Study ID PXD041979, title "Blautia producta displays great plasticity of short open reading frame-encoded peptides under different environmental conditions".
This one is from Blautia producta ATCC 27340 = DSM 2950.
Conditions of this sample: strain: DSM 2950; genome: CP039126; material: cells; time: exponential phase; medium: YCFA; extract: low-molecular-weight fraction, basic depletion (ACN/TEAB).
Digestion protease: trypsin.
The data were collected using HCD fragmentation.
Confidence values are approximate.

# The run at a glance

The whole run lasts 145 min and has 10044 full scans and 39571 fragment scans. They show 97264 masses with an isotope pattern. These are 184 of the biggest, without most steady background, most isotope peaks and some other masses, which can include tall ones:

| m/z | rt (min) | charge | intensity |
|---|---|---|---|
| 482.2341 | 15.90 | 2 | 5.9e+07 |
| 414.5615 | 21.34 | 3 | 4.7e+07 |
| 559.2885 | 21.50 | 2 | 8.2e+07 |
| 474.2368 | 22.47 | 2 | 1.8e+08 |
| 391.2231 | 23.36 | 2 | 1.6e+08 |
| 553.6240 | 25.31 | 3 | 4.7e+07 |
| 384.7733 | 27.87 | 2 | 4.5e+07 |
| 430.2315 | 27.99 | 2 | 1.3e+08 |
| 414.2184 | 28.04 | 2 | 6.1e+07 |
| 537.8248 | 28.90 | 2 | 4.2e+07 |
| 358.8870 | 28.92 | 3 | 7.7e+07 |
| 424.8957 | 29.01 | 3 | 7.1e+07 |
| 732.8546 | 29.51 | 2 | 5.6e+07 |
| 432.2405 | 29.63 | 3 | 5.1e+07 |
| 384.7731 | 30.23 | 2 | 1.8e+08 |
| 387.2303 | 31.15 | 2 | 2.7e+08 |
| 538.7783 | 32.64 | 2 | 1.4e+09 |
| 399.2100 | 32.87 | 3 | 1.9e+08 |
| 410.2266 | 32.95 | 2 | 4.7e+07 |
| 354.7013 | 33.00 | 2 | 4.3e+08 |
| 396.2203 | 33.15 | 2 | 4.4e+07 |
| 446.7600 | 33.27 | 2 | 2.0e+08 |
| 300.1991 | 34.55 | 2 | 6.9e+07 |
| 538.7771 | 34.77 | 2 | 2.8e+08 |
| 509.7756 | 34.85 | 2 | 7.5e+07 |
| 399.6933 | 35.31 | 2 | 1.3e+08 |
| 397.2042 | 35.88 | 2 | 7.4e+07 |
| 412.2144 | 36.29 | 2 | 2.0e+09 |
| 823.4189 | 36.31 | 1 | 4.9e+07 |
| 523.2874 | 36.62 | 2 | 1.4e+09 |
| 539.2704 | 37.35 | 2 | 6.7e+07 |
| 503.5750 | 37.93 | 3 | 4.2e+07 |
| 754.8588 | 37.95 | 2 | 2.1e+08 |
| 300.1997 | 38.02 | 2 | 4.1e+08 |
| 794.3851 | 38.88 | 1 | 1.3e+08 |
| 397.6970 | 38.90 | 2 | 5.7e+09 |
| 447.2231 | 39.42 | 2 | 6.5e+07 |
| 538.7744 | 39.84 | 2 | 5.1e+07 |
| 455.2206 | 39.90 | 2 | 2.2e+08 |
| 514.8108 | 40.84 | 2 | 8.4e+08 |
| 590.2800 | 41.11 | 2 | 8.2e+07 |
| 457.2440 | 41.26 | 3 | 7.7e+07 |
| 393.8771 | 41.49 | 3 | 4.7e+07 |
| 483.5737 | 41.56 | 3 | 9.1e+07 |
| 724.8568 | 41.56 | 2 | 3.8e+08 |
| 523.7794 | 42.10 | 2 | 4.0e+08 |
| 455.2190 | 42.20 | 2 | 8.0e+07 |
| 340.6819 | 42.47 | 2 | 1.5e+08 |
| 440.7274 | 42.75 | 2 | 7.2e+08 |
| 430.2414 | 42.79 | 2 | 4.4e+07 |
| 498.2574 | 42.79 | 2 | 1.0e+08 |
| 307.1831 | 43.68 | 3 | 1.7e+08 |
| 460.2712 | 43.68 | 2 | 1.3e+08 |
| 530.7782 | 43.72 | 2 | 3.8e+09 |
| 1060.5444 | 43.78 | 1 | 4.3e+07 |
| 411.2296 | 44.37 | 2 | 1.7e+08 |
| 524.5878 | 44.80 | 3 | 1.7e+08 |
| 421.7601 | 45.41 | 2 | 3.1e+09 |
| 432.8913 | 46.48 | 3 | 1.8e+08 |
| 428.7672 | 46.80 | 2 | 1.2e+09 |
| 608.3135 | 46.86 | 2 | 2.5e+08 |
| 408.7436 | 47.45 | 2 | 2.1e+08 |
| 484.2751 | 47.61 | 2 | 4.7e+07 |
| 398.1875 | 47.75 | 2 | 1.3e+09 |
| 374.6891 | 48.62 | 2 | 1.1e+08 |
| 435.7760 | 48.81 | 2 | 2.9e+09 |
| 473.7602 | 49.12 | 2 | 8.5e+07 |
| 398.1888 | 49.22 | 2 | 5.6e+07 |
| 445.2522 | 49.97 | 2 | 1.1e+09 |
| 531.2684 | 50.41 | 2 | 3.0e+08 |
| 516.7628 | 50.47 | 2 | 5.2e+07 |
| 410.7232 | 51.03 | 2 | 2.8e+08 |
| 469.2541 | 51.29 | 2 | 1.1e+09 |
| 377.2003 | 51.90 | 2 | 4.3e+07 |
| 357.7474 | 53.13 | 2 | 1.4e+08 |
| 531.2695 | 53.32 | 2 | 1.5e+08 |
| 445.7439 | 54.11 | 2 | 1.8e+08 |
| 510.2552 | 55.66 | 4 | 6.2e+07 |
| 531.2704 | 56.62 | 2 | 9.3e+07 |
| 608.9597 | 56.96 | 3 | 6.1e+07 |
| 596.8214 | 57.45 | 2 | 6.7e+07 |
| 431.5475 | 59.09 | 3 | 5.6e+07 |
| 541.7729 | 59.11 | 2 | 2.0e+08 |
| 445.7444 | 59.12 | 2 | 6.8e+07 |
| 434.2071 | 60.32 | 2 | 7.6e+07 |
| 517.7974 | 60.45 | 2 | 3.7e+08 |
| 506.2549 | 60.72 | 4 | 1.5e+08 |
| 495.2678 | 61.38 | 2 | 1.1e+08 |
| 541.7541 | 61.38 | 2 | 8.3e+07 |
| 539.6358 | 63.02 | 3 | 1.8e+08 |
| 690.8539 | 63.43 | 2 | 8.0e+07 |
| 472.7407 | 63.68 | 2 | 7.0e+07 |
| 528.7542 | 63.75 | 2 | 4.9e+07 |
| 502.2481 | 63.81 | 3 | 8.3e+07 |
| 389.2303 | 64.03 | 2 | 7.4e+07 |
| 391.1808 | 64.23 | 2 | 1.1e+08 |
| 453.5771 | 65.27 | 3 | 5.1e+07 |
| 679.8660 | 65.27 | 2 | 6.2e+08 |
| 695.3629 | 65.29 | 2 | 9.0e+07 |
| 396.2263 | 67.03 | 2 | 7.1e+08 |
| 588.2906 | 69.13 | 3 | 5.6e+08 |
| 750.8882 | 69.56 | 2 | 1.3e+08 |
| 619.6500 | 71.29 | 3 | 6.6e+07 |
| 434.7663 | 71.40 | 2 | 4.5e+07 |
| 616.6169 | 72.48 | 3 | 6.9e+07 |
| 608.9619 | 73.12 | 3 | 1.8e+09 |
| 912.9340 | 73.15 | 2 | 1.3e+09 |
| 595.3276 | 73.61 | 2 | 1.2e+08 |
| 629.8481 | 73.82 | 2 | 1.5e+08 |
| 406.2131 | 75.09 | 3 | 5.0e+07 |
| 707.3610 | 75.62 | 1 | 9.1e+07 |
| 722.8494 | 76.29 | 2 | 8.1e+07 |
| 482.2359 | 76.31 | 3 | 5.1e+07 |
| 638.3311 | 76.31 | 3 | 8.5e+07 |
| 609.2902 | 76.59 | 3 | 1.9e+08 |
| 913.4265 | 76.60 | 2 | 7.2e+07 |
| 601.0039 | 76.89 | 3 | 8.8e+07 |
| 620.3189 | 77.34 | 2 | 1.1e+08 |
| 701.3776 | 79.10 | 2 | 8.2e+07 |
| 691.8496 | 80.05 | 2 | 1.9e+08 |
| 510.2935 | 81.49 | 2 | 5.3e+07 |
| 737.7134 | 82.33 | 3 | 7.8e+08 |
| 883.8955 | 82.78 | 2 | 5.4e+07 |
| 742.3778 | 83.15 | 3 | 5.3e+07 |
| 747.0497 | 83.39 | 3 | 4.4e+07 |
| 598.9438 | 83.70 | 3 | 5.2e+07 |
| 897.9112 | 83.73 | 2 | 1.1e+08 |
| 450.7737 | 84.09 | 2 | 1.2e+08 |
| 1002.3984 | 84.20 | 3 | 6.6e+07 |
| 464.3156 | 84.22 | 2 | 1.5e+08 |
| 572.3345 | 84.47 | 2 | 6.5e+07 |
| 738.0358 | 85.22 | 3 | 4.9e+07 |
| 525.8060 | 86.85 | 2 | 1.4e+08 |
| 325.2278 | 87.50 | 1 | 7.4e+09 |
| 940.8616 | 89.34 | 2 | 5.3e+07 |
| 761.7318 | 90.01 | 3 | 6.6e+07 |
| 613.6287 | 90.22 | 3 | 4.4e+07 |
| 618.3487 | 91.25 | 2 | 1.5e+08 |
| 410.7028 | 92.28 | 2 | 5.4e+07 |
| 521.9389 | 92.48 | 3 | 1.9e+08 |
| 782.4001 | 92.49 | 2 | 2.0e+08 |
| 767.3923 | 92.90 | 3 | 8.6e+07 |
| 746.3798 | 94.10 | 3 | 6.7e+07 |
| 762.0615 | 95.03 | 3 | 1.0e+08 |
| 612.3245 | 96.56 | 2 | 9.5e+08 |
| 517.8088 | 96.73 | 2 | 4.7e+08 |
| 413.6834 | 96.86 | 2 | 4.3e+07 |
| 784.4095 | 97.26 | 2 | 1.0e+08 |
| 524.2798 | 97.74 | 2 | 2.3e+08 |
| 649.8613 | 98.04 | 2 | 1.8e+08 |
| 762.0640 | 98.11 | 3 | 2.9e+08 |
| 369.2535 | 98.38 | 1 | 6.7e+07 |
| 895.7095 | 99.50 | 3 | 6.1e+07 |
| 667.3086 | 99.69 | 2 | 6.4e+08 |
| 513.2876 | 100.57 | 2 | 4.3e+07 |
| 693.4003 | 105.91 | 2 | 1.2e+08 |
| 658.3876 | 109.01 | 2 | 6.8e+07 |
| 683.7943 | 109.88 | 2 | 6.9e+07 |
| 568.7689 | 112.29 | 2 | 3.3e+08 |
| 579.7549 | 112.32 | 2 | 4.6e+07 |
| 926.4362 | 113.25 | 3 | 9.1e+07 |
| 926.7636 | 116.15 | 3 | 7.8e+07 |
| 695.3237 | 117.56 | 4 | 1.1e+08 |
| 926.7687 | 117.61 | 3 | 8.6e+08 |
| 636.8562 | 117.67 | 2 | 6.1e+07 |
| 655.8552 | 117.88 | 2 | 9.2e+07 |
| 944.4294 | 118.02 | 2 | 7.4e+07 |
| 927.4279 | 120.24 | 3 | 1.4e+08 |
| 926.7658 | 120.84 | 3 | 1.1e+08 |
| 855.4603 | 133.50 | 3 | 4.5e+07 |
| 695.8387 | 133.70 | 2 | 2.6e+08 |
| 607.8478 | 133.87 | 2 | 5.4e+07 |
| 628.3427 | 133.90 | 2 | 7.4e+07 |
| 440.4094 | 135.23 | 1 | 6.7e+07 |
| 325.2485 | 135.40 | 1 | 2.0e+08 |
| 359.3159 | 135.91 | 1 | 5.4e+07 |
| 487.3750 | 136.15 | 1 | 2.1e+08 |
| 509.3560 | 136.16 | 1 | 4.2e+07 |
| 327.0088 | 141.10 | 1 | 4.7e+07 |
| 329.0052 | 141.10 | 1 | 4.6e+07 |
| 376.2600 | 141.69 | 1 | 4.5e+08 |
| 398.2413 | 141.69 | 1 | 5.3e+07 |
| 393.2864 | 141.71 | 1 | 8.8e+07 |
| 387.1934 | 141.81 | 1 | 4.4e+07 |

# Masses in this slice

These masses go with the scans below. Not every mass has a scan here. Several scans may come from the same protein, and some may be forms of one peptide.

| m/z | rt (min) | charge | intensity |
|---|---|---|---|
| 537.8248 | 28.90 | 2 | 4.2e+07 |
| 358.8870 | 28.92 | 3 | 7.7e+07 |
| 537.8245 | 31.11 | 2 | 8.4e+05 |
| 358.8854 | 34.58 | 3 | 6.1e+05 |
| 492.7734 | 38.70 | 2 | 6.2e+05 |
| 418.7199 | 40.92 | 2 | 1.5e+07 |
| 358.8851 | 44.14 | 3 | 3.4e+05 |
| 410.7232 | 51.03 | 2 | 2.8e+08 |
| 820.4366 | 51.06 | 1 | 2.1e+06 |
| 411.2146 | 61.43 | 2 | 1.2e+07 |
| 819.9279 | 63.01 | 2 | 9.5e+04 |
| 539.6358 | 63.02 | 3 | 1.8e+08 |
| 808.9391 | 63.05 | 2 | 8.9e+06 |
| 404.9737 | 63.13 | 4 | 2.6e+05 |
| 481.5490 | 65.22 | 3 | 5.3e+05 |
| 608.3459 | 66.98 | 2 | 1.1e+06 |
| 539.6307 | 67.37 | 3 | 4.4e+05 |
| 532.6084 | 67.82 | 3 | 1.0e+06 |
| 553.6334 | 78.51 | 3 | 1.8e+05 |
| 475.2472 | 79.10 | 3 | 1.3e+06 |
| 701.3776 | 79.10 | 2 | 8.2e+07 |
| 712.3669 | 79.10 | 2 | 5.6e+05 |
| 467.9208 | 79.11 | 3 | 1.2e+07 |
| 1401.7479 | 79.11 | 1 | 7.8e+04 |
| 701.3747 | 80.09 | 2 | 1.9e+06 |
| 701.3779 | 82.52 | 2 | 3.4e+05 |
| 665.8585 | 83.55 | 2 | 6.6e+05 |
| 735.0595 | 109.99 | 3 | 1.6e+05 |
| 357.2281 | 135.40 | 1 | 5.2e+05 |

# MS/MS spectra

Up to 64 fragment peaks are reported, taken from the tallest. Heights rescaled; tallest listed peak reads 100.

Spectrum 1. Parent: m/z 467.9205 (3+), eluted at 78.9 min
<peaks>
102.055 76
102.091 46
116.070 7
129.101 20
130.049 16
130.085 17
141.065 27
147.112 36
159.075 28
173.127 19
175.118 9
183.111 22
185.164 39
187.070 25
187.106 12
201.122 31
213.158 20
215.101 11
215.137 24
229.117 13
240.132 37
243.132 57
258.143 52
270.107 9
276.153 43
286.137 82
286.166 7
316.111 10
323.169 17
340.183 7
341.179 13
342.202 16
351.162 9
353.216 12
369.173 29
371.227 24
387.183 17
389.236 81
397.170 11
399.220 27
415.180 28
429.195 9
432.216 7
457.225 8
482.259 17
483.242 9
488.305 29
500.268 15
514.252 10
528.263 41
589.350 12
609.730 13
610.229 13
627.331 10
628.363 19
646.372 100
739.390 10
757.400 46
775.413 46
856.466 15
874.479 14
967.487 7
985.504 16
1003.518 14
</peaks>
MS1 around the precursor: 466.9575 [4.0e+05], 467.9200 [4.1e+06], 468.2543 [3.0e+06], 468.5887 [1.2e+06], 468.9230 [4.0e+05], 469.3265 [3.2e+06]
Fragment matches:
147.112  y1 +K
276.153  y2 +E
389.236  y3 +L
488.305  y4 +V
589.350  y5 +T
646.372  y6 +G
775.413  y7 +E
874.479  y8 +V
1003.518  y9 +E
187.070  b2 +AD
286.137  b3 +V
399.220  b4 +I
528.263  b5 +E
627.331  b6 +V
129.101  y1-18
130.085  y1-17
371.227  y3-18
628.363  y6-18
757.400  y7-18
856.466  y8-18
985.504  y9-18
159.075  a2
258.143  a3
500.268  a5
173.127  TV-28 internal
183.111  TV-18 internal
185.164  VI-28 internal
187.106  DV-28 internal
201.122  TV internal
213.158  VI internal
215.101  DV internal
215.137  IE-28 internal
229.117  EV internal
243.132  IE internal
342.202  VIE internal
387.183  VEGT internal
415.180  EVEG internal
457.225  DVIE internal
102.055  imm E
Peptide: ADVIEVEGTVLEK 99%
From: Translation initiation factor IF-1 (infA, A0ABX6JG12)

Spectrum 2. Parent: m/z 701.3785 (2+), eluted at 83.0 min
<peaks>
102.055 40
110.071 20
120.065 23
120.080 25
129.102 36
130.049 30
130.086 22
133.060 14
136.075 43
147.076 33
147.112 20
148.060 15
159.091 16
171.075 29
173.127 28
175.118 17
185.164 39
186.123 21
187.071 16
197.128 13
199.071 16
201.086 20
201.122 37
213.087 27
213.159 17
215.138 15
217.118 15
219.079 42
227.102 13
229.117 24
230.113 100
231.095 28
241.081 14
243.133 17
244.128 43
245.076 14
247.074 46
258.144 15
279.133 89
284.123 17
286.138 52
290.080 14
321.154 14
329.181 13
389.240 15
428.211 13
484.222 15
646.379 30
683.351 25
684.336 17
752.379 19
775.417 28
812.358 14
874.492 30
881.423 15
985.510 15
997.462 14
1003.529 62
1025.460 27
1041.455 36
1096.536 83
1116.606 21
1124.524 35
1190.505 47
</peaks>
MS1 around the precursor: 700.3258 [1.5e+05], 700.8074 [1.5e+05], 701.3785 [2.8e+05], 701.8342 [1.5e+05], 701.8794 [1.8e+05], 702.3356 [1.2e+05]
The same neutral mass as scan 1, at another charge, but 4 min later. Recurring here: scan 1's b2, b3, y1, y3, y6, y7, y8 and y9.
Fragment matches:
147.112  y1 +K
389.240  y3 +LE
646.379  y6 +GTV
775.417  y7 +E
874.492  y8 +V
1003.529  y9 +E
1116.606  y10 +I
187.071  b2 +AD
286.138  b3 +V
129.102  y1-18
130.086  y1-17
985.510  y9-18
258.144  a3
102.055  imm E
Peptide: ADVIEVEGTVLEK 99%
From: Translation initiation factor IF-1 (infA, A0ABX6JG12)

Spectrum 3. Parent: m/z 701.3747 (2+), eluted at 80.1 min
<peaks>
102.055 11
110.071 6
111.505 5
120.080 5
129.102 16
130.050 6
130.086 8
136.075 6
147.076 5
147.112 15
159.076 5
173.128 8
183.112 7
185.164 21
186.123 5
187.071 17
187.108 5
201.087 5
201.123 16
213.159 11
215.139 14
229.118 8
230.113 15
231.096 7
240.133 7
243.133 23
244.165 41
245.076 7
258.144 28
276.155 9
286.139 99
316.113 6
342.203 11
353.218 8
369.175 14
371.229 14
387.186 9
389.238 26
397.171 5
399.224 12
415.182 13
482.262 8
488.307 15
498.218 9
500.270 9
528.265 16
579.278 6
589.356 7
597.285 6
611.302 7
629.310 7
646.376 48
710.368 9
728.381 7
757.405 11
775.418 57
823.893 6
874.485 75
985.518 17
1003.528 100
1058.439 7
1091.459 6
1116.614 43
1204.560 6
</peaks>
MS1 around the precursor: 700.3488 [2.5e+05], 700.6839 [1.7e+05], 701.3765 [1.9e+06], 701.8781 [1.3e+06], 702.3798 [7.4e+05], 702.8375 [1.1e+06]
The same neutral mass as scan 1, at another charge. The peaks in common include that scan's y2, y3, y4, y5, y6, y7, y8 and y9.
Fragment matches:
147.112  y1 +K
276.155  y2 +E
389.238  y3 +L
488.307  y4 +V
589.356  y5 +T
646.376  y6 +G
775.418  y7 +E
874.485  y8 +V
1003.528  y9 +E
1116.614  y10 +I
187.071  b2 +AD
286.139  b3 +V
399.224  b4 +I
528.265  b5 +E
129.102  y1-18
130.086  y1-17
371.229  y3-18
757.405  y7-18
985.518  y9-18
159.076  a2
258.144  a3
500.270  a5
173.128  TV-28 internal
183.112  TV-18 internal
185.164  VI-28 internal
201.123  TV internal
213.159  VI internal
215.139  IE-28 internal
229.118  EV internal
243.133  IE internal
342.203  VIE internal
387.186  VEGT internal
415.182  EVEG internal
102.055  imm E
Peptide: ADVIEVEGTVLEK 99%
From: Translation initiation factor IF-1 (infA, A0ABX6JG12)

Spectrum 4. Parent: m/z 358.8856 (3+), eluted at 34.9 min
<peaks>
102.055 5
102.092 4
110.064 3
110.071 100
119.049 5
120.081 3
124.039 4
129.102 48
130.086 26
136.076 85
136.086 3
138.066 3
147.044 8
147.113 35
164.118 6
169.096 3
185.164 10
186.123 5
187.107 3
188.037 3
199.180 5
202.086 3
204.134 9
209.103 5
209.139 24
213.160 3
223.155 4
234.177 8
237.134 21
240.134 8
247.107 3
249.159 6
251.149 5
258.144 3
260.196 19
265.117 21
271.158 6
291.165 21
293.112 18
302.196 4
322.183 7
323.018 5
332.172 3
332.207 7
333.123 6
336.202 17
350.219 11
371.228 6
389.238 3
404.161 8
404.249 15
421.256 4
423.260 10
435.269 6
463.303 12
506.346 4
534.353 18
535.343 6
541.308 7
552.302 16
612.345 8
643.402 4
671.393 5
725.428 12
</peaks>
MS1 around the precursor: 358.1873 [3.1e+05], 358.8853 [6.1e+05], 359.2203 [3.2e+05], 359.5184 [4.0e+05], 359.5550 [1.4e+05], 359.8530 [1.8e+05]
Fragment matches:
147.113  y1 +K
204.134  y2 +G
291.165  y3 +S
404.249  y4 +I
541.308  y5 +H
271.158  y5^2
612.345  y6 +A
725.428  y7 +L
237.134  b2 +HV
350.219  b3 +I
463.303  b4 +L
671.393  b6 +AH
336.202  b6^2
129.102  y1-18
130.086  y1-17
186.123  y2-18
187.107  y2-17
110.064  b2-18^2
332.207  b3-18
209.139  a2
643.402  a6
185.164  VI-28 internal
209.103  AH internal
213.160  VI internal
223.155  HI-28 internal
240.134  ISG-18 internal
251.149  HI internal
258.144  ISG internal
435.269  ILAH internal
110.071  imm H
Peptide: HVILAHISGK 99%
From: Translation initiation factor IF-1 (infA, A0ABX6JG12)

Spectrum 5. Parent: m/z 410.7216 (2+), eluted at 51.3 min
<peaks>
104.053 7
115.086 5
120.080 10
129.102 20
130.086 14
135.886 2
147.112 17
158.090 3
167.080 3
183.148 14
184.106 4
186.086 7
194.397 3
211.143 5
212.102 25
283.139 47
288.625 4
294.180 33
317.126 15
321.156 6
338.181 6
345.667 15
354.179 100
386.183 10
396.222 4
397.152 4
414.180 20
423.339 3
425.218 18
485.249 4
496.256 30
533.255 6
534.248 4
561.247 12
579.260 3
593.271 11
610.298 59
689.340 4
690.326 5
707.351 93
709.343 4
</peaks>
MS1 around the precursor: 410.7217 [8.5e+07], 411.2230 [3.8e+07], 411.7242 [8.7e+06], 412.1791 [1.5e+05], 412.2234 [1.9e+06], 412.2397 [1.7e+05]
Fragment matches:
147.112  y1 +K
294.180  y2 +F
425.218  y3 +M
496.256  y4 +A
610.298  y5 +N
707.351  y6 +P
354.179  y6^2
211.143  b2 +LP
396.222  b4 +NA
129.102  y1-18
130.086  y1-17
593.271  y5-17
690.326  y6-17
345.667  y6-17^2
183.148  a2
158.090  NA-28 internal
184.106  PN-28 internal
186.086  NA internal
212.102  PN internal
283.139  PNA internal
317.126  NAM internal
414.180  PNAM internal
561.247  PNAMF internal
104.053  imm M
120.080  imm F
Peptide: LPNAMFK 99%
From: Translation initiation factor IF-1 (infA, A0ABX6JG12)

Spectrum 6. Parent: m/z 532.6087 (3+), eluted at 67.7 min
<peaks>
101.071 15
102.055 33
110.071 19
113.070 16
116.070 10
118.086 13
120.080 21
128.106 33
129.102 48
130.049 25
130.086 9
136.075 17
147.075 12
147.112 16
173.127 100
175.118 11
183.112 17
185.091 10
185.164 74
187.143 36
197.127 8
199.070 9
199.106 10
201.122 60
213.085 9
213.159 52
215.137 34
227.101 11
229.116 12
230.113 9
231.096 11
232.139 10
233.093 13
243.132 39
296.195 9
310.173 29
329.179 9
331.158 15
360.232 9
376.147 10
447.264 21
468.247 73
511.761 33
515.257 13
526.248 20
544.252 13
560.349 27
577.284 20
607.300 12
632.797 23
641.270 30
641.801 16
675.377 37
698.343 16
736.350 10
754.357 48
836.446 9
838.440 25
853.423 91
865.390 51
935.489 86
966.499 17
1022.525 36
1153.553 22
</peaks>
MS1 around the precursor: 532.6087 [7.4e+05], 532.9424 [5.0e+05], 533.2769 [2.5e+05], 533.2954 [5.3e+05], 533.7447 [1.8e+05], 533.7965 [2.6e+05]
Fragment matches:
175.118  y1 +R
232.139  y2 +G
360.232  y3 +K
447.264  y4 +S
560.349  y5 +L
675.377  y6 +D
838.440  y7 +Y
935.489  y8 +P
468.247  y8^2
1022.525  y9 +S
511.761  y9^2
1153.553  y10 +M
577.284  y10^2
641.801  y11^2 +E
698.343  y12^2 +I
201.122  b2 +VT
329.179  y6-18^2
632.797  y11-18^2
183.112  b2-18
296.195  b3-18
173.127  a2
185.091  SP internal
187.143  TI-28 internal
197.127  TI-18 internal
215.137  TI internal
229.116  DL internal
243.132  IE internal
376.147  PYD internal
102.055  imm E
136.075  imm Y
Peptide: VTIEMSPYDLSKGR 99%
From: Translation initiation factor IF-1 (infA, A0ABX6JG12)

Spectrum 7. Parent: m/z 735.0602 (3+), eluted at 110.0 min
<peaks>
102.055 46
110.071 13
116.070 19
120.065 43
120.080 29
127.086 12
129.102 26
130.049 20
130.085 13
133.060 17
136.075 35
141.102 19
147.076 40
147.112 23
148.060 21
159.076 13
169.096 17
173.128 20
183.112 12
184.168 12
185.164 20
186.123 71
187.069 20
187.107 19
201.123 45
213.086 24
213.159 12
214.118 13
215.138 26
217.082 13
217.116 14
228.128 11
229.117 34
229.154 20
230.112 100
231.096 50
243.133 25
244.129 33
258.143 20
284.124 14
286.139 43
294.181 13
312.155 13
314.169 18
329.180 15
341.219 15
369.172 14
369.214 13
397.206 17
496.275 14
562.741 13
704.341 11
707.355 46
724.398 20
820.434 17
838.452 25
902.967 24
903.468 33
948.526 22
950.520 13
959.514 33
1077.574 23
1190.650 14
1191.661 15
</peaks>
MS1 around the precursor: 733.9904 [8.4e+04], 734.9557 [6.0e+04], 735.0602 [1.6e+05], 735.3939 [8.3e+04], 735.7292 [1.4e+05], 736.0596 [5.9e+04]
Compared with scan 2, this peptide measures about 801.42 Da heavier. Shared peaks include scan 2's b2, b3 and y1. Moved by the same mass: that scan's y3 to 1190.650 (y10 here).
Fragment matches:
147.112  y1 +K
294.181  y2 +F
707.355  y6
820.434  y7 +L
948.526  y8 +K
1077.574  y9 +E
1190.650  y10 +L
724.398  y13^2 +GTV
838.452  y15^2 +VE
902.967  y16^2 +E
959.514  y17^2 +I
187.069  b2 +AD
286.139  b3 +V
129.102  y1-18
130.085  y1-17
950.520  y17-18^2
159.076  a2
258.143  a3
102.055  imm E
120.080  imm F
903.468  y16^2 iso1
1191.661  y10 iso1
Peptide: ADVIEVEGTVLEKLPNAMFK 99%
From: Translation initiation factor IF-1 (infA, A0ABX6JG12)

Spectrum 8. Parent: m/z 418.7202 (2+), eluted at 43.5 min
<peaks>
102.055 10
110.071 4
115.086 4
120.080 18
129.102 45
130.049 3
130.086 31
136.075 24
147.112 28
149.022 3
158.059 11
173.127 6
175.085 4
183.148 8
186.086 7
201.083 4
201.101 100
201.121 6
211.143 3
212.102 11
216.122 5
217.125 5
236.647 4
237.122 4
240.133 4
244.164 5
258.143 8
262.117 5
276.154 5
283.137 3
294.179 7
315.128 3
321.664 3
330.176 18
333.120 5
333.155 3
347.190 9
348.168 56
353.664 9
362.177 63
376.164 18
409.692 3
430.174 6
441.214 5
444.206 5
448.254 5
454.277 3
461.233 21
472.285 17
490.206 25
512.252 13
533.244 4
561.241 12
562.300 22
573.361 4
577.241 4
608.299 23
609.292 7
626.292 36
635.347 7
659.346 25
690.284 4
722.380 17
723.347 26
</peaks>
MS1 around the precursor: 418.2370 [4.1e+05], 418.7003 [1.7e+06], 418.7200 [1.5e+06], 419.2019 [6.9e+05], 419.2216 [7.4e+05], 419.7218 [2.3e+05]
Against scan 5, this peptide measures about 16.00 Da heavier. The peaks in common include that scan's b2, y1 and y2. Moved by the same mass, divided by the ion's charge: scan 5's y3 to 441.214, y4 to 512.252, y5 to 626.292, y6 to 723.347, y6^2 to 362.177.
Fragment matches:
147.112  y1 +K
294.179  y2 +F
441.214  y3 +M[Oxidation]
512.252  y4 +A
626.292  y5 +N
723.347  y6 +P
362.177  y6^2
211.143  b2 +LP
129.102  y1-18
130.086  y1-17
448.254  y4-64
659.346  y6-64
330.176  y6-64^2
353.664  y6-17^2
183.148  a2
283.137  PNA internal
333.120  NAM[Oxidation] internal
430.174  PNAM[Oxidation] internal
577.241  PNAM[Oxidation]F internal
120.080  imm F
Peptide: LPNAM[Oxidation]FK 99%
From: Translation initiation factor IF-1 (infA, A0ABX6JG12)

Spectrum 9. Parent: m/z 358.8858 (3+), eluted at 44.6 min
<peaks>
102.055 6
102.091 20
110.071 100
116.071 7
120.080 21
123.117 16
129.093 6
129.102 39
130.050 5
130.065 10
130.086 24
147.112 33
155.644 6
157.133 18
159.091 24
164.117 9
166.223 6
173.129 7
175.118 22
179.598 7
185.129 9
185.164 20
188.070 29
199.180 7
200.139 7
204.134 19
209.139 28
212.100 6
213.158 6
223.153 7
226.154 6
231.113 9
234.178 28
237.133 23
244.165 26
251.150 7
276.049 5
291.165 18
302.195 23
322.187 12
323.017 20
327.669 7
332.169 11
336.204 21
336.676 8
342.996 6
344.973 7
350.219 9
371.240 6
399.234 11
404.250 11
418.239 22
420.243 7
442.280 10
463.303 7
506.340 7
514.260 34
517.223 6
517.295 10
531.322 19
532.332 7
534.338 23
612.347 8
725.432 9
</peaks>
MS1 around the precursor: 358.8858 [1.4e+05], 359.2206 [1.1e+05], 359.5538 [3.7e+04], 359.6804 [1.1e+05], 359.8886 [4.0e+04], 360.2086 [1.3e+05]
The same precursor as scan 4, but 10 min later. Shared peaks include that scan's b4, b6^2, y1, y2, y3, y4, y6 and y7.
Fragment matches:
147.112  y1 +K
204.134  y2 +G
291.165  y3 +S
404.250  y4 +I
612.347  y6 +AH
725.432  y7 +L
237.133  b2 +HV
350.219  b3 +I
463.303  b4 +L
534.338  b5 +A
336.204  b6^2 +H
129.102  y1-18
130.086  y1-17
209.139  a2
322.187  LAH internal
110.071  imm H
Peptide: HVILAHISGK 99%
From: Translation initiation factor IF-1 (infA, A0ABX6JG12)

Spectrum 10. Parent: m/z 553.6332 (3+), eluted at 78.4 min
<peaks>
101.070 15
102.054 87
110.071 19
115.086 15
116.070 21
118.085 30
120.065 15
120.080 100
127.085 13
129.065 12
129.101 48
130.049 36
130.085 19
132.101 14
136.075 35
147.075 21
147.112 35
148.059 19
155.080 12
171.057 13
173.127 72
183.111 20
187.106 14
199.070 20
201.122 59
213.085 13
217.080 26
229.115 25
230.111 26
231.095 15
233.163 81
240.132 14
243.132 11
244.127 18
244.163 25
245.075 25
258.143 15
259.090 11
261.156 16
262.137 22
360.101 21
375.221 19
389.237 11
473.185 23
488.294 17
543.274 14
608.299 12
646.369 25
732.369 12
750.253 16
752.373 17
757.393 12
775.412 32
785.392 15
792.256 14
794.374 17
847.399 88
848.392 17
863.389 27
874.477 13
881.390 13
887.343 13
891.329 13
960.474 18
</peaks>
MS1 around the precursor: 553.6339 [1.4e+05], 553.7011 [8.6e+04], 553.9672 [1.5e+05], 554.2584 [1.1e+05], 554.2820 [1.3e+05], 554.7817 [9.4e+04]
Against scan 2, this peptide measures about 257.14 Da heavier. The peaks in common include that scan's y1, y3, y6, y7 and y8. Shifted by that mass: scan 2's b3 to 543.274 (b5 here).
Fragment matches:
147.112  y1 +K
389.237  y3 +LE
646.369  y6 +GTV
775.412  y7 +E
874.477  y8 +V
130.049  b1 +[Acetyl]-S
258.143  b2 +K
543.274  b5 +ADV
785.392  b7 +IE
129.101  y1-18
130.085  y1-17
757.393  y7-18
240.132  b2-18
102.054  a1
Peptide: [Acetyl]-SKADVIEVEGTVLEK 80%; else SK[Acetyl]ADVIEVEGTVLEK 15%
Same sequence; the site is what is uncertain.
From: Translation initiation factor IF-1 (infA, A0ABX6JG12)

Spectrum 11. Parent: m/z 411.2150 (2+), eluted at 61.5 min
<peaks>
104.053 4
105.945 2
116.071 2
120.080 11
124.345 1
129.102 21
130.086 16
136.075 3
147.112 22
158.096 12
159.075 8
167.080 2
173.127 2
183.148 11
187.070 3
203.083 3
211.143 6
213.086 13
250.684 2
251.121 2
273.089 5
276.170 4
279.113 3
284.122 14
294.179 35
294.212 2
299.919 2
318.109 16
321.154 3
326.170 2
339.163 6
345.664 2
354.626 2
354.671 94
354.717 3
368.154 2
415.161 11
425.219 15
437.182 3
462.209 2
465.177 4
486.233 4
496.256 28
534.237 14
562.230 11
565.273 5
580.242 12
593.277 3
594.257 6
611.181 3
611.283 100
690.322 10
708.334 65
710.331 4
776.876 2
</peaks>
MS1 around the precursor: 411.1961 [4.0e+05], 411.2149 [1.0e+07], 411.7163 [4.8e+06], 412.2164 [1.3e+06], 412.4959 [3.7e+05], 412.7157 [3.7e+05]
Relative to scan 5, the neutral mass is about 0.99 Da heavier. Shared peaks include that scan's b2, y1, y2, y3 and y4. Shifted by that mass, divided by the ion's charge: scan 5's y5 to 611.283, y6 to 708.334, y6^2 to 354.671.
Fragment matches:
147.112  y1 +K
294.179  y2 +F
425.219  y3 +M
496.256  y4 +A
611.283  y5 +N[Deamidated]
708.334  y6 +P
354.671  y6^2
211.143  b2 +LP
326.170  b3 +N[Deamidated]
129.102  y1-18
130.086  y1-17
276.170  y2-18
594.257  y5-17
183.148  a2
159.075  N[Deamidated]A-28 internal
187.070  N[Deamidated]A internal
203.083  AM internal
213.086  PN[Deamidated] internal
251.121  MF-28 internal
279.113  MF internal
284.122  PN[Deamidated]A internal
318.109  N[Deamidated]AM internal
415.161  PN[Deamidated]AM internal
465.177  N[Deamidated]AMF internal
562.230  PN[Deamidated]AMF internal
104.053  imm M
120.080  imm F
Peptide: LPN[Deamidated]AMFK 99%
From: Translation initiation factor IF-1 (infA, A0ABX6JG12)

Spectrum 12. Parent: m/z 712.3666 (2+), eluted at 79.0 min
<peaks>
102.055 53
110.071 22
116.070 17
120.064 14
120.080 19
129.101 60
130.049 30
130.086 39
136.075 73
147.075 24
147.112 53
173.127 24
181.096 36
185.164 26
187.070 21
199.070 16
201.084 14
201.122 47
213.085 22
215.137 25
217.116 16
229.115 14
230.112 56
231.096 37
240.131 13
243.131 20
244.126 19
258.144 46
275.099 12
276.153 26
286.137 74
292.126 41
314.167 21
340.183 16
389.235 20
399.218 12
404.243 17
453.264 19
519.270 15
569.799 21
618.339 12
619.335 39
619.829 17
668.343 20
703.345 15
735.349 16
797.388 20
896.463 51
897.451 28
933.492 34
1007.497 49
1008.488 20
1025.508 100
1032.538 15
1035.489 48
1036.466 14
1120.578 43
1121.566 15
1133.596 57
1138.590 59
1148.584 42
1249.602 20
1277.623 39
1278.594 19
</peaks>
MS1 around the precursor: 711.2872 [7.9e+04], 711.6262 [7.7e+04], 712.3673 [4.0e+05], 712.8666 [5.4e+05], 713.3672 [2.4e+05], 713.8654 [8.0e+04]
Relative to scan 2, the neutral mass is about 21.98 Da heavier. Shared peaks include scan 2's b2, b3, y1 and y3. Moved by the same mass: that scan's y7 to 797.388, y8 to 896.463, y9 to 1025.508, y10 to 1138.590.
Fragment matches:
147.112  y1 +K
276.153  y2 +E
389.235  y3 +L
797.388  y7
896.463  y8 +V
1025.508  y9 +E
1138.590  y10 +I
569.799  y10^2
619.335  y11^2 +V
187.070  b2 +AD
286.137  b3 +V
399.218  b4 +I
1035.489  b10
1148.584  b11 +L
1277.623  b12 +E
129.101  y1-18
130.086  y1-17
1007.497  y9-18
1008.488  y9-17
1120.578  y10-18
1121.566  y10-17
258.144  a3
173.127  TV-28 internal
201.122  TV internal
215.137  IE-28 internal
229.115  EV internal
243.131  IE internal
102.055  imm E
Peptide: ADVIEVEGTVLEK with a sodium ion in place of a proton (+21.982 Da) (unlocalised) 90%
From: Translation initiation factor IF-1 (infA, A0ABX6JG12)

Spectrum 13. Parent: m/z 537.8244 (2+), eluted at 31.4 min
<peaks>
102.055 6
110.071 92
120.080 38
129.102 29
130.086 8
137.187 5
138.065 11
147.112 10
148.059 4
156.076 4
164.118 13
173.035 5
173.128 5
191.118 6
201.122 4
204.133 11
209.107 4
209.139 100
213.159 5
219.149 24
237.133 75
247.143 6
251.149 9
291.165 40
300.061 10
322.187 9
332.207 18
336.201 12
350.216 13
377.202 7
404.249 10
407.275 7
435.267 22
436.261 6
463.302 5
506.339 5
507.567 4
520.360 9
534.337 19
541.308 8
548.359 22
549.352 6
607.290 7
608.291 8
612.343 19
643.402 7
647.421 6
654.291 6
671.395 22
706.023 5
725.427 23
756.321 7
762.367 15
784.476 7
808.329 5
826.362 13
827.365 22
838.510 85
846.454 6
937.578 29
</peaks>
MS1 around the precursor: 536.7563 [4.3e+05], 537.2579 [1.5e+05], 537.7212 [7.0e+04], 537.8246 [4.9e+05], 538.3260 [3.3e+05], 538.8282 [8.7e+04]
Same neutral mass as scan 4, at another charge, but 3 min earlier. Recurring here: scan 4's b6^2, y1, y2, y3, y4, y5, y6 and y7.
Fragment matches:
147.112  y1 +K
204.133  y2 +G
291.165  y3 +S
404.249  y4 +I
541.308  y5 +H
612.343  y6 +A
725.427  y7 +L
838.510  y8 +I
937.578  y9 +V
237.133  b2 +HV
350.216  b3 +I
463.302  b4 +L
534.337  b5 +A
671.395  b6 +H
336.201  b6^2
784.476  b7 +I
436.261  b8^2 +S
129.102  y1-18
130.086  y1-17
332.207  b3-18
209.139  a2
506.339  a5
643.402  a6
173.128  IS-28 internal
201.122  IS internal
213.159  VI internal
251.149  HI internal
322.187  LAH internal
435.267  ILAH internal
110.071  imm H
Peptide: HVILAHISGK 99%
From: Translation initiation factor IF-1 (infA, A0ABX6JG12)

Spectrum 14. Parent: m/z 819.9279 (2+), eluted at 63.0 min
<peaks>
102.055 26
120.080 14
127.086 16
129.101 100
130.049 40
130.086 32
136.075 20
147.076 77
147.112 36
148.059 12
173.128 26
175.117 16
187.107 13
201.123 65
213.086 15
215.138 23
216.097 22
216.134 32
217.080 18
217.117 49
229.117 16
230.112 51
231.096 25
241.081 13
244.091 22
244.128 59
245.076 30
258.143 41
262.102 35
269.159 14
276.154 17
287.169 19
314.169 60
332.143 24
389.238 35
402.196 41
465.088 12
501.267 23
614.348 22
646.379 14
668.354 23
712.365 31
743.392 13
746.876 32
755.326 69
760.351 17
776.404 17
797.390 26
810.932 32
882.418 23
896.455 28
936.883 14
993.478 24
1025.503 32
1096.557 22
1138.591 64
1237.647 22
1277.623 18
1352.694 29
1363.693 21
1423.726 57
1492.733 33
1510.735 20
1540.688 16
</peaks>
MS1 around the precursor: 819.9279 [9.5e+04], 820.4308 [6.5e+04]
Compared with scan 12, this peptide measures about 215.12 Da heavier. The peaks in common include that scan's y1, y2, y3, y7, y8, y9 and y10. Shifted by that mass: that scan's b2 to 402.196 (b4 here), b3 to 501.267 (b5 here), b4 to 614.348 (b6 here), b11 to 1363.693 (b13 here), b12 to 1492.733 (b14 here).
Fragment matches:
147.112  y1 +K
276.154  y2 +E
389.238  y3 +L
646.379  y6 +GTV
797.390  y7 +E[Cation:Na]
896.455  y8 +V
1025.503  y9 +E
1138.591  y10 +I
1237.647  y11 +V
1352.694  y12 +D
1423.726  y13 +A
712.365  y13^2
776.404  y14^2 +K
216.134  b2 +SK
287.169  b3 +A
402.196  b4 +D
501.267  b5 +V
614.348  b6 +I
743.392  b7 +E
993.478  b9 +VE[Cation:Na]
1363.693  b13
1492.733  b14 +E
746.876  b14^2
129.101  y1-18
130.086  y1-17
258.143  y2-18
269.159  b3-18
810.932  parent-18^2
173.128  TV-28 internal
201.123  TV internal
229.117  EV internal
102.055  imm E
Peptide: SKADVIEVEGTVLEK + a sodium ion in place of a proton (+21.982 Da) (site open) 90%
From: Translation initiation factor IF-1 (infA, A0ABX6JG12)

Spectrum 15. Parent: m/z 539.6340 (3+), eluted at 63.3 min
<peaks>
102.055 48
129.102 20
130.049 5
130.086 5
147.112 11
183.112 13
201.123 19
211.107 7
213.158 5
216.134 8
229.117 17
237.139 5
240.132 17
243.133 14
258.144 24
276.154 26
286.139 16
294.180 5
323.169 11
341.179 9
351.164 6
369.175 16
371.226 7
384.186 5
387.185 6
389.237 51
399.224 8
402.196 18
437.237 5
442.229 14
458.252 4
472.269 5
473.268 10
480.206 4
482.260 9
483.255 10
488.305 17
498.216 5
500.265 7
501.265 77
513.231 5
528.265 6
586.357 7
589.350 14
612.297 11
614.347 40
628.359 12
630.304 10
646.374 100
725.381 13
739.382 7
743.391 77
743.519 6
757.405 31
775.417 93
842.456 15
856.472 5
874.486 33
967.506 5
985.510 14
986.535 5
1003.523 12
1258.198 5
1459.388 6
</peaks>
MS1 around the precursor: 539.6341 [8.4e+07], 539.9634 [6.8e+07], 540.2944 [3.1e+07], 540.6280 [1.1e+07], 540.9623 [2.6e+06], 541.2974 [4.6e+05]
Relative to scan 14, the neutral mass is about 21.96 Da lighter. Recurring here: that scan's b4, b5, b6, b7, y1, y2, y3 and y6. Moved by the same mass: that scan's y7 to 775.417, y8 to 874.486, y9 to 1003.523.
Fragment matches:
147.112  y1 +K
276.154  y2 +E
389.237  y3 +L
488.305  y4 +V
589.350  y5 +T
646.374  y6 +G
775.417  y7 +E
874.486  y8 +V
1003.523  y9 +E
216.134  b2 +SK
402.196  b4 +AD
501.265  b5 +V
614.347  b6 +I
743.391  b7 +E
842.456  b8 +V
129.102  y1-18
130.086  y1-17
258.144  y2-18
371.226  y3-18
628.359  y6-18
757.405  y7-18
856.472  y8-18
985.510  y9-18
384.186  b4-18
483.255  b5-18
725.381  b7-18
473.268  a5
183.112  TV-18 internal
201.123  TV internal
211.107  EV-18 internal
213.158  VI internal
229.117  EV internal
243.133  IE internal
286.139  ADV internal
387.185  VEGT internal
399.224  ADVI internal
102.055  imm E
Peptide: SKADVIEVEGTVLEK 90%
From: Translation initiation factor IF-1 (infA, A0ABX6JG12)

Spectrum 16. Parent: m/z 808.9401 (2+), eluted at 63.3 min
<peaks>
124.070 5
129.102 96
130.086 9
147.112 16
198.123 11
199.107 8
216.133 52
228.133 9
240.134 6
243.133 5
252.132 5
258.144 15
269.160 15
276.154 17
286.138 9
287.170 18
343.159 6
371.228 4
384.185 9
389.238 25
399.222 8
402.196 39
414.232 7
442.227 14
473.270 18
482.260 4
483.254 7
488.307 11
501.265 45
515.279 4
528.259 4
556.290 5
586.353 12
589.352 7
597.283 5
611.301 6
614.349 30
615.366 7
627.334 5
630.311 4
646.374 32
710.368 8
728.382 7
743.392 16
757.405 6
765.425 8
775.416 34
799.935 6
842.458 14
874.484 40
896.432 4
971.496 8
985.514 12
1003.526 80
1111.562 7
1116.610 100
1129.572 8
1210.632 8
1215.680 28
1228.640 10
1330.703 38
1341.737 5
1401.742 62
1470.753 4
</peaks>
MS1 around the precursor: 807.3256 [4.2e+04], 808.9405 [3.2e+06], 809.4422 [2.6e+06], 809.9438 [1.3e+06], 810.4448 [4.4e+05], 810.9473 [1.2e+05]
The same neutral mass as scan 15, at another charge and at about the same time. Shared peaks include that scan's y2, y3, y4, y5, y6, y7, y8 and y9.
Fragment matches:
147.112  y1 +K
276.154  y2 +E
389.238  y3 +L
488.307  y4 +V
589.352  y5 +T
646.374  y6 +G
775.416  y7 +E
874.484  y8 +V
1003.526  y9 +E
1116.610  y10 +I
1215.680  y11 +V
1330.703  y12 +D
1401.742  y13 +A
765.425  y14^2 +K
216.133  b2 +SK
287.170  b3 +A
402.196  b4 +D
501.265  b5 +V
614.349  b6 +I
743.392  b7 +E
842.458  b8 +V
971.496  b9 +E
1129.572  b11 +GT
1228.640  b12 +V
1470.753  b14 +LE
129.102  y1-18
130.086  y1-17
258.144  y2-18
371.228  y3-18
757.405  y7-18
985.514  y9-18
198.123  b2-18
199.107  b2-17
269.160  b3-18
384.185  b4-18
483.254  b5-18
1111.562  b11-18
1210.632  b12-18
473.270  a5
586.353  a6
799.935  parent-18^2
243.133  IE internal
286.138  ADV internal
399.222  ADVI internal
414.232  KADV internal
Peptide: SKADVIEVEGTVLEK 99%
From: Translation initiation factor IF-1 (infA, A0ABX6JG12)

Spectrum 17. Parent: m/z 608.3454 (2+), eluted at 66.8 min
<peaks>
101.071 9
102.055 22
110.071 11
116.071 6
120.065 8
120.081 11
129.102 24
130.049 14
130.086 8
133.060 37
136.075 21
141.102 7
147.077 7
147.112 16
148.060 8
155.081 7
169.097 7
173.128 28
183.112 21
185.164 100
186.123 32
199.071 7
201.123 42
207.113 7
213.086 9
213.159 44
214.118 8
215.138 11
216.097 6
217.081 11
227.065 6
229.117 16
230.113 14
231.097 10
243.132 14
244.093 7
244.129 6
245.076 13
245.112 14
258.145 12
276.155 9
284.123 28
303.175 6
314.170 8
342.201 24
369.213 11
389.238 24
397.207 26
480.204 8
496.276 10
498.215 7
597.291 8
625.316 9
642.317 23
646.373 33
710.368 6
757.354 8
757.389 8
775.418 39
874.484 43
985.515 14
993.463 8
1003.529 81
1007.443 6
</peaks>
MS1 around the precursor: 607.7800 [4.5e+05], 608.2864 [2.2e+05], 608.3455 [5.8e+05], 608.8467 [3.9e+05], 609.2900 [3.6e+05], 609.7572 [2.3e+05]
Relative to scan 3, the neutral mass is about 186.06 Da lighter. Shared peaks include scan 3's y1, y2, y3, y6, y7, y8 and y9. Moved by the same mass: scan 3's b4 to 213.159 (b2 here), b5 to 342.201 (b3 here).
Fragment matches:
147.112  y1 +K
276.155  y2 +E
389.238  y3 +L
646.373  y6 +GTV
775.418  y7 +E
874.484  y8 +V
1003.529  y9 +E
213.159  b2 +VI
342.201  b3 +E
129.102  y1-18
130.086  y1-17
258.145  y2-18
985.515  y9-18
710.368  b7-18
185.164  a2
173.128  TV-28 internal
183.112  TV-18 internal
201.123  TV internal
215.138  IE-28 internal
229.117  EV internal
243.132  IE internal
102.055  imm E
Peptide: VIEVEGTVLEK 99%
From: Translation initiation factor IF-1 (infA, A0ABX6JG12)

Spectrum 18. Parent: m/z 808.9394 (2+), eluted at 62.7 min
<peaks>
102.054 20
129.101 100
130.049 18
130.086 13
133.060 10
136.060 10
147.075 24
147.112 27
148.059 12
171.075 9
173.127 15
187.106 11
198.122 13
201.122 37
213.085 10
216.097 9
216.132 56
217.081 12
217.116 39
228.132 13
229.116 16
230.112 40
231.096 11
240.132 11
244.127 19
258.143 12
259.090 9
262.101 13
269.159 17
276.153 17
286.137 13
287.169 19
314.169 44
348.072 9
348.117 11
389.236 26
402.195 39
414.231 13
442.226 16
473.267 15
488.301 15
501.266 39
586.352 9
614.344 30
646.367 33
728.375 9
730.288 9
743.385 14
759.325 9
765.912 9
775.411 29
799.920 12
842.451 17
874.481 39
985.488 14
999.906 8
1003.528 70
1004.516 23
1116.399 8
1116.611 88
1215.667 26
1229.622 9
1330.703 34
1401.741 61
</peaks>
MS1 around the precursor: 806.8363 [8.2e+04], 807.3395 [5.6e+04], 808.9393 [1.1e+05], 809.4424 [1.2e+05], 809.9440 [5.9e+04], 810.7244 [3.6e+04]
The same precursor as scan 16. The peaks in common include scan 16's y6, y7, y8, y9, y10, y11, y12 and y13.
Fragment matches:
147.112  y1 +K
276.153  y2 +E
389.236  y3 +L
488.301  y4 +V
646.367  y6 +GT
775.411  y7 +E
874.481  y8 +V
1003.528  y9 +E
1116.611  y10 +I
1215.667  y11 +V
1330.703  y12 +D
1401.741  y13 +A
216.132  b2 +SK
287.169  b3 +A
402.195  b4 +D
501.266  b5 +V
614.344  b6 +I
743.385  b7 +E
842.451  b8 +V
129.101  y1-18
130.086  y1-17
258.143  y2-18
198.122  b2-18
269.159  b3-18
473.267  a5
586.352  a6
799.920  parent-18^2
173.127  TV-28 internal
201.122  TV internal
229.116  EV internal
286.137  ADV internal
414.231  KADV internal
102.054  imm E
Peptide: SKADVIEVEGTVLEK 99%
From: Translation initiation factor IF-1 (infA, A0ABX6JG12)

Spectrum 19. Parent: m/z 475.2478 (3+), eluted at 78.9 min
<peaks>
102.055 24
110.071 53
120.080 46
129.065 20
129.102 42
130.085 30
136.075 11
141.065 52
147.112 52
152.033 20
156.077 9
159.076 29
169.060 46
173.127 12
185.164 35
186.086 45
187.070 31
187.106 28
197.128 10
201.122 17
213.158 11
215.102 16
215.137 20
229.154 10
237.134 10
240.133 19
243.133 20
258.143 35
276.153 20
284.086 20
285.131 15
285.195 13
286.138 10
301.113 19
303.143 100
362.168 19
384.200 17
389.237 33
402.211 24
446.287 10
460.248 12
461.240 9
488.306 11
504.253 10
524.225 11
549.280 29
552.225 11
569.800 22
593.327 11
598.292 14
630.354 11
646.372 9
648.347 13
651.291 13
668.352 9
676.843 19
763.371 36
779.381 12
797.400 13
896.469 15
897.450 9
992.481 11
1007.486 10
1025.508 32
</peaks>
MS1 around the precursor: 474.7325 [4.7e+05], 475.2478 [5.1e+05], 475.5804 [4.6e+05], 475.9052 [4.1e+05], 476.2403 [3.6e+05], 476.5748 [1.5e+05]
Same neutral mass as scan 12, in a different charge state and at about the same time. The peaks in common include scan 12's b3, y1, y2, y3, y7, y8, y9 and y10^2.
Fragment matches:
147.112  y1 +K
276.153  y2 +E
389.237  y3 +L
488.306  y4 +V
646.372  y6 +GT
797.400  y7 +E[Cation:Na]
896.469  y8 +V
1025.508  y9 +E
569.800  y10^2 +I
676.843  y12^2 +DV
187.070  b2 +AD
286.138  b3 +V
129.102  y1-18
130.085  y1-17
779.381  y7-18
1007.486  y9-18
504.253  y9-18^2
169.060  b2-18
159.076  a2
258.143  a3
102.055  imm E
Peptide: ADVIEVEGTVLEK, carrying a sodium ion in place of a proton (+21.982 Da) at an undetermined site 90%
From: Translation initiation factor IF-1 (infA, A0ABX6JG12)

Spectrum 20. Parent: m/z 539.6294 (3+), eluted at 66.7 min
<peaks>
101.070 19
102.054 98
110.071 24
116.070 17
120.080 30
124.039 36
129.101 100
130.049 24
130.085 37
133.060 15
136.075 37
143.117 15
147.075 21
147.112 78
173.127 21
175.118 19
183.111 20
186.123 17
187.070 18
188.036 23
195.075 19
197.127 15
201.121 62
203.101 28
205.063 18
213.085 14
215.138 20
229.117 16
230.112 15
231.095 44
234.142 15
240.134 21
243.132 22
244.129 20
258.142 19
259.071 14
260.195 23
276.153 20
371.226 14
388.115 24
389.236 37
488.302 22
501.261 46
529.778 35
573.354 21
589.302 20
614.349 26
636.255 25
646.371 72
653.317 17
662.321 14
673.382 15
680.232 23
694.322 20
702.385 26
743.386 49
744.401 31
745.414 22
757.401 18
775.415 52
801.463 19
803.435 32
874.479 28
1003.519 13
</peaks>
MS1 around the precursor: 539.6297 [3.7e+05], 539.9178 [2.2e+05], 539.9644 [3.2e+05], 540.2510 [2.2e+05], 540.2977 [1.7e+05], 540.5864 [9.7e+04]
The same neutral mass as scan 16, in a different charge state, but 3 min later. Shared peaks include scan 16's y1, y2, y3, y4, y6, y7, y8 and y9.
Fragment matches:
147.112  y1 +K
276.153  y2 +E
389.236  y3 +L
488.302  y4 +V
646.371  y6 +GT
775.415  y7 +E
874.479  y8 +V
1003.519  y9 +E
501.261  b5
614.349  b6 +I
743.386  b7 +E
129.101  y1-18
130.085  y1-17
258.142  y2-18
371.226  y3-18
757.401  y7-18
102.054  imm E
Peptide: SKADVIEVEGTVLEK 99%
From: Translation initiation factor IF-1 (infA, A0ABX6JG12)

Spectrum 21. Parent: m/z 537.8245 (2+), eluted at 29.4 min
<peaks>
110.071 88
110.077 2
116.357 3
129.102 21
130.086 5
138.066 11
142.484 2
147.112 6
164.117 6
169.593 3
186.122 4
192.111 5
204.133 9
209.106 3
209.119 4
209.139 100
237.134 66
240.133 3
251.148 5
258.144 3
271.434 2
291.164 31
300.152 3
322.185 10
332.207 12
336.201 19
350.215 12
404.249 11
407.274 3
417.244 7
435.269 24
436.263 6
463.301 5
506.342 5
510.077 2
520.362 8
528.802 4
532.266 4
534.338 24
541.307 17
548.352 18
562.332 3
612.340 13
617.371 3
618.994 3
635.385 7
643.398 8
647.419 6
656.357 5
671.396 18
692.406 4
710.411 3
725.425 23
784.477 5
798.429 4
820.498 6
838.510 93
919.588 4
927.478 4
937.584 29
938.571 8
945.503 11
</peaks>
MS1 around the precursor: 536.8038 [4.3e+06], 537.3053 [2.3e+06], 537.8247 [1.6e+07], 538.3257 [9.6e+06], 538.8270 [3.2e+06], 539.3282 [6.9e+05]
The same precursor as scan 13, but 2 min earlier. Recurring here: scan 13's y2, y3, y4, y5, y6, y7, y8 and y9.
Fragment matches:
147.112  y1 +K
204.133  y2 +G
291.164  y3 +S
404.249  y4 +I
541.307  y5 +H
612.340  y6 +A
725.425  y7 +L
838.510  y8 +I
937.584  y9 +V
237.134  b2 +HV
350.215  b3 +I
463.301  b4 +L
534.338  b5 +A
671.396  b6 +H
336.201  b6^2
784.477  b7 +I
436.263  b8^2 +S
129.102  y1-18
130.086  y1-17
186.122  y2-18
820.498  y8-18
332.207  b3-18
209.139  a2
506.342  a5
643.398  a6
240.133  ISG-18 internal
251.148  HI internal
258.144  ISG internal
322.185  LAH internal
435.269  ILAH internal
110.071  imm H
Peptide: HVILAHISGK 99%
From: Translation initiation factor IF-1 (infA, A0ABX6JG12)

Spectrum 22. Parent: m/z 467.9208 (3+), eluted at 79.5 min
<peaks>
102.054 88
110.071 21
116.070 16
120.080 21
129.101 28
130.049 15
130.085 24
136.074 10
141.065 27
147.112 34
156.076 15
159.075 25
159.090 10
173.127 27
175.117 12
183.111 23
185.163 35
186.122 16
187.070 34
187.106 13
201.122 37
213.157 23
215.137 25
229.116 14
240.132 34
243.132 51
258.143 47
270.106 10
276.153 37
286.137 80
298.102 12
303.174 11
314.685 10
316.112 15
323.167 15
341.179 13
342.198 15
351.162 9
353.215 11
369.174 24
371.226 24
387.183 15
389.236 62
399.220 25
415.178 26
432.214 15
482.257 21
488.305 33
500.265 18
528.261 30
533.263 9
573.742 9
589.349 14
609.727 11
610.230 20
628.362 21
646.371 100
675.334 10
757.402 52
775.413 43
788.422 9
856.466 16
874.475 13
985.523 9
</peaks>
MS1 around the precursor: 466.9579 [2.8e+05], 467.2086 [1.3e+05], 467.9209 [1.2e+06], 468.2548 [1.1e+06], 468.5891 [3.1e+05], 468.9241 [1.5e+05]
The same precursor as scan 1. The peaks in common include that scan's y1, y2, y3, y4, y5, y6, y7 and y8.
Fragment matches:
147.112  y1 +K
276.153  y2 +E
389.236  y3 +L
488.305  y4 +V
589.349  y5 +T
646.371  y6 +G
775.413  y7 +E
874.475  y8 +V
187.070  b2 +AD
286.137  b3 +V
399.220  b4 +I
528.261  b5 +E
129.101  y1-18
130.085  y1-17
371.226  y3-18
628.362  y6-18
314.685  y6-18^2
757.402  y7-18
856.466  y8-18
159.075  a2
258.143  a3
500.265  a5
173.127  TV-28 internal
183.111  TV-18 internal
185.163  VI-28 internal
201.122  TV internal
213.157  VI internal
215.137  IE-28 internal
229.116  EV internal
243.132  IE internal
342.198  VIE internal
387.183  VEGT internal
415.178  EVEG internal
102.054  imm E
Peptide: ADVIEVEGTVLEK 99%
From: Translation initiation factor IF-1 (infA, A0ABX6JG12)

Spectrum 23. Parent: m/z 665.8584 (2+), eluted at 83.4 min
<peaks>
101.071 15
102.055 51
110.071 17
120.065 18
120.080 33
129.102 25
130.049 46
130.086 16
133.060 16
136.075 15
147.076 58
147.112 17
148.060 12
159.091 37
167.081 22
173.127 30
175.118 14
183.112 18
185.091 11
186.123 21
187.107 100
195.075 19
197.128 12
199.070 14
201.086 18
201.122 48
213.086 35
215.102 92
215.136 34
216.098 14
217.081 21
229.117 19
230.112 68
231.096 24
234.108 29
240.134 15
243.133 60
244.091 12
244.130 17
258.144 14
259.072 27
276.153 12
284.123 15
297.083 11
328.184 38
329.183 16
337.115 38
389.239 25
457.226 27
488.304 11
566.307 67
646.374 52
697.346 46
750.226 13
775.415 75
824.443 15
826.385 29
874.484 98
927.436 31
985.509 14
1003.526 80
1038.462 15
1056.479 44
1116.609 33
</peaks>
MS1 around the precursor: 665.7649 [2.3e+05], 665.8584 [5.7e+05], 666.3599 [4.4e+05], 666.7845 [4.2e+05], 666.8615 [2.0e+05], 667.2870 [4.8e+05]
Against scan 3, this peptide measures about 71.03 Da lighter. Shared peaks include scan 3's y2, y3, y4, y6, y7, y8, y9 and y10. Shifted by that mass: that scan's b3 to 215.102 (b2 here), b4 to 328.184 (b3 here), b5 to 457.226 (b4 here).
Fragment matches:
147.112  y1 +K
276.153  y2 +E
389.239  y3 +L
488.304  y4 +V
646.374  y6 +GT
775.415  y7 +E
874.484  y8 +V
1003.526  y9 +E
1116.609  y10 +I
215.102  b2 +DV
328.184  b3 +I
457.226  b4 +E
129.102  y1-18
130.086  y1-17
258.144  y2-18
985.509  y9-18
187.107  a2
102.055  imm E
Peptide: DVIEVEGTVLEK 99%
From: Translation initiation factor IF-1 (infA, A0ABX6JG12)

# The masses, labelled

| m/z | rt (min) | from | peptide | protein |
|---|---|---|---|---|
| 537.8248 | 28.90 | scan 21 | HVILAHISGK | infA |
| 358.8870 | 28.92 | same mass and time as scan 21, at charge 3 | HVILAHISGK | infA |
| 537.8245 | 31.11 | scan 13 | HVILAHISGK | infA |
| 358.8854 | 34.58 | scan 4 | HVILAHISGK | infA |
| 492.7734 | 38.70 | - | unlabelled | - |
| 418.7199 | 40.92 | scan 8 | LPNAM[Oxidation]FK | infA |
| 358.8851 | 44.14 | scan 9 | HVILAHISGK | infA |
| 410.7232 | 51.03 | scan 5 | LPNAMFK | infA |
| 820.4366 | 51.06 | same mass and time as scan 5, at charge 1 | LPNAMFK | infA |
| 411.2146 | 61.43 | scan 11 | LPN[Deamidated]AMFK | infA |
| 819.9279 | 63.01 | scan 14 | SKADVIEVEGTVLEK with a sodium ion in place of a proton (+21.982 Da) (unlocalised) | infA |
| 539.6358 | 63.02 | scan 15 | SKADVIEVEGTVLEK | infA |
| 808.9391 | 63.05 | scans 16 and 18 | SKADVIEVEGTVLEK | infA |
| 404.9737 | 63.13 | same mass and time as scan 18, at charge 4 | SKADVIEVEGTVLEK | infA |
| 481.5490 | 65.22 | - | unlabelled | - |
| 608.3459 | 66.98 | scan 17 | VIEVEGTVLEK | infA |
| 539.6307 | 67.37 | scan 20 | SKADVIEVEGTVLEK | infA |
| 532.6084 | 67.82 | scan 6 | VTIEMSPYDLSKGR | infA |
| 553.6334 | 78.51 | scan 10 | [Acetyl]-SKADVIEVEGTVLEK (site uncertain) | infA |
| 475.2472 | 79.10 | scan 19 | ADVIEVEGTVLEK with a sodium ion in place of a proton (+21.982 Da); the site is not settled | infA |
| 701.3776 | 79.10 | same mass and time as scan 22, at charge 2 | ADVIEVEGTVLEK | infA |
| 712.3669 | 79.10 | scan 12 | ADVIEVEGTVLEK, carrying a sodium ion in place of a proton (+21.982 Da) at an undetermined site | infA |
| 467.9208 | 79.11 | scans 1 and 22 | ADVIEVEGTVLEK | infA |
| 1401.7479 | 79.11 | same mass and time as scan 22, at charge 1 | ADVIEVEGTVLEK | infA |
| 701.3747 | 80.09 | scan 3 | ADVIEVEGTVLEK | infA |
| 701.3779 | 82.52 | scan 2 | ADVIEVEGTVLEK | infA |
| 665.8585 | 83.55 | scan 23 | DVIEVEGTVLEK | infA |
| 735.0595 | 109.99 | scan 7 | ADVIEVEGTVLEKLPNAMFK | infA |
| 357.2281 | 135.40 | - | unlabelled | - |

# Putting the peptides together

- Scans 1, 2, 3, 4, 5, 6, 7, 8, 9, 10, 11, 12, 13, 14, 15, 16, 17, 18, 19, 20, 21, 22 and 23: 8 peptides of Translation initiation factor IF-1 (infA, A0ABX6JG12). These scans cover residues 2-23, 30-39 and 53-66 of its 72 residues.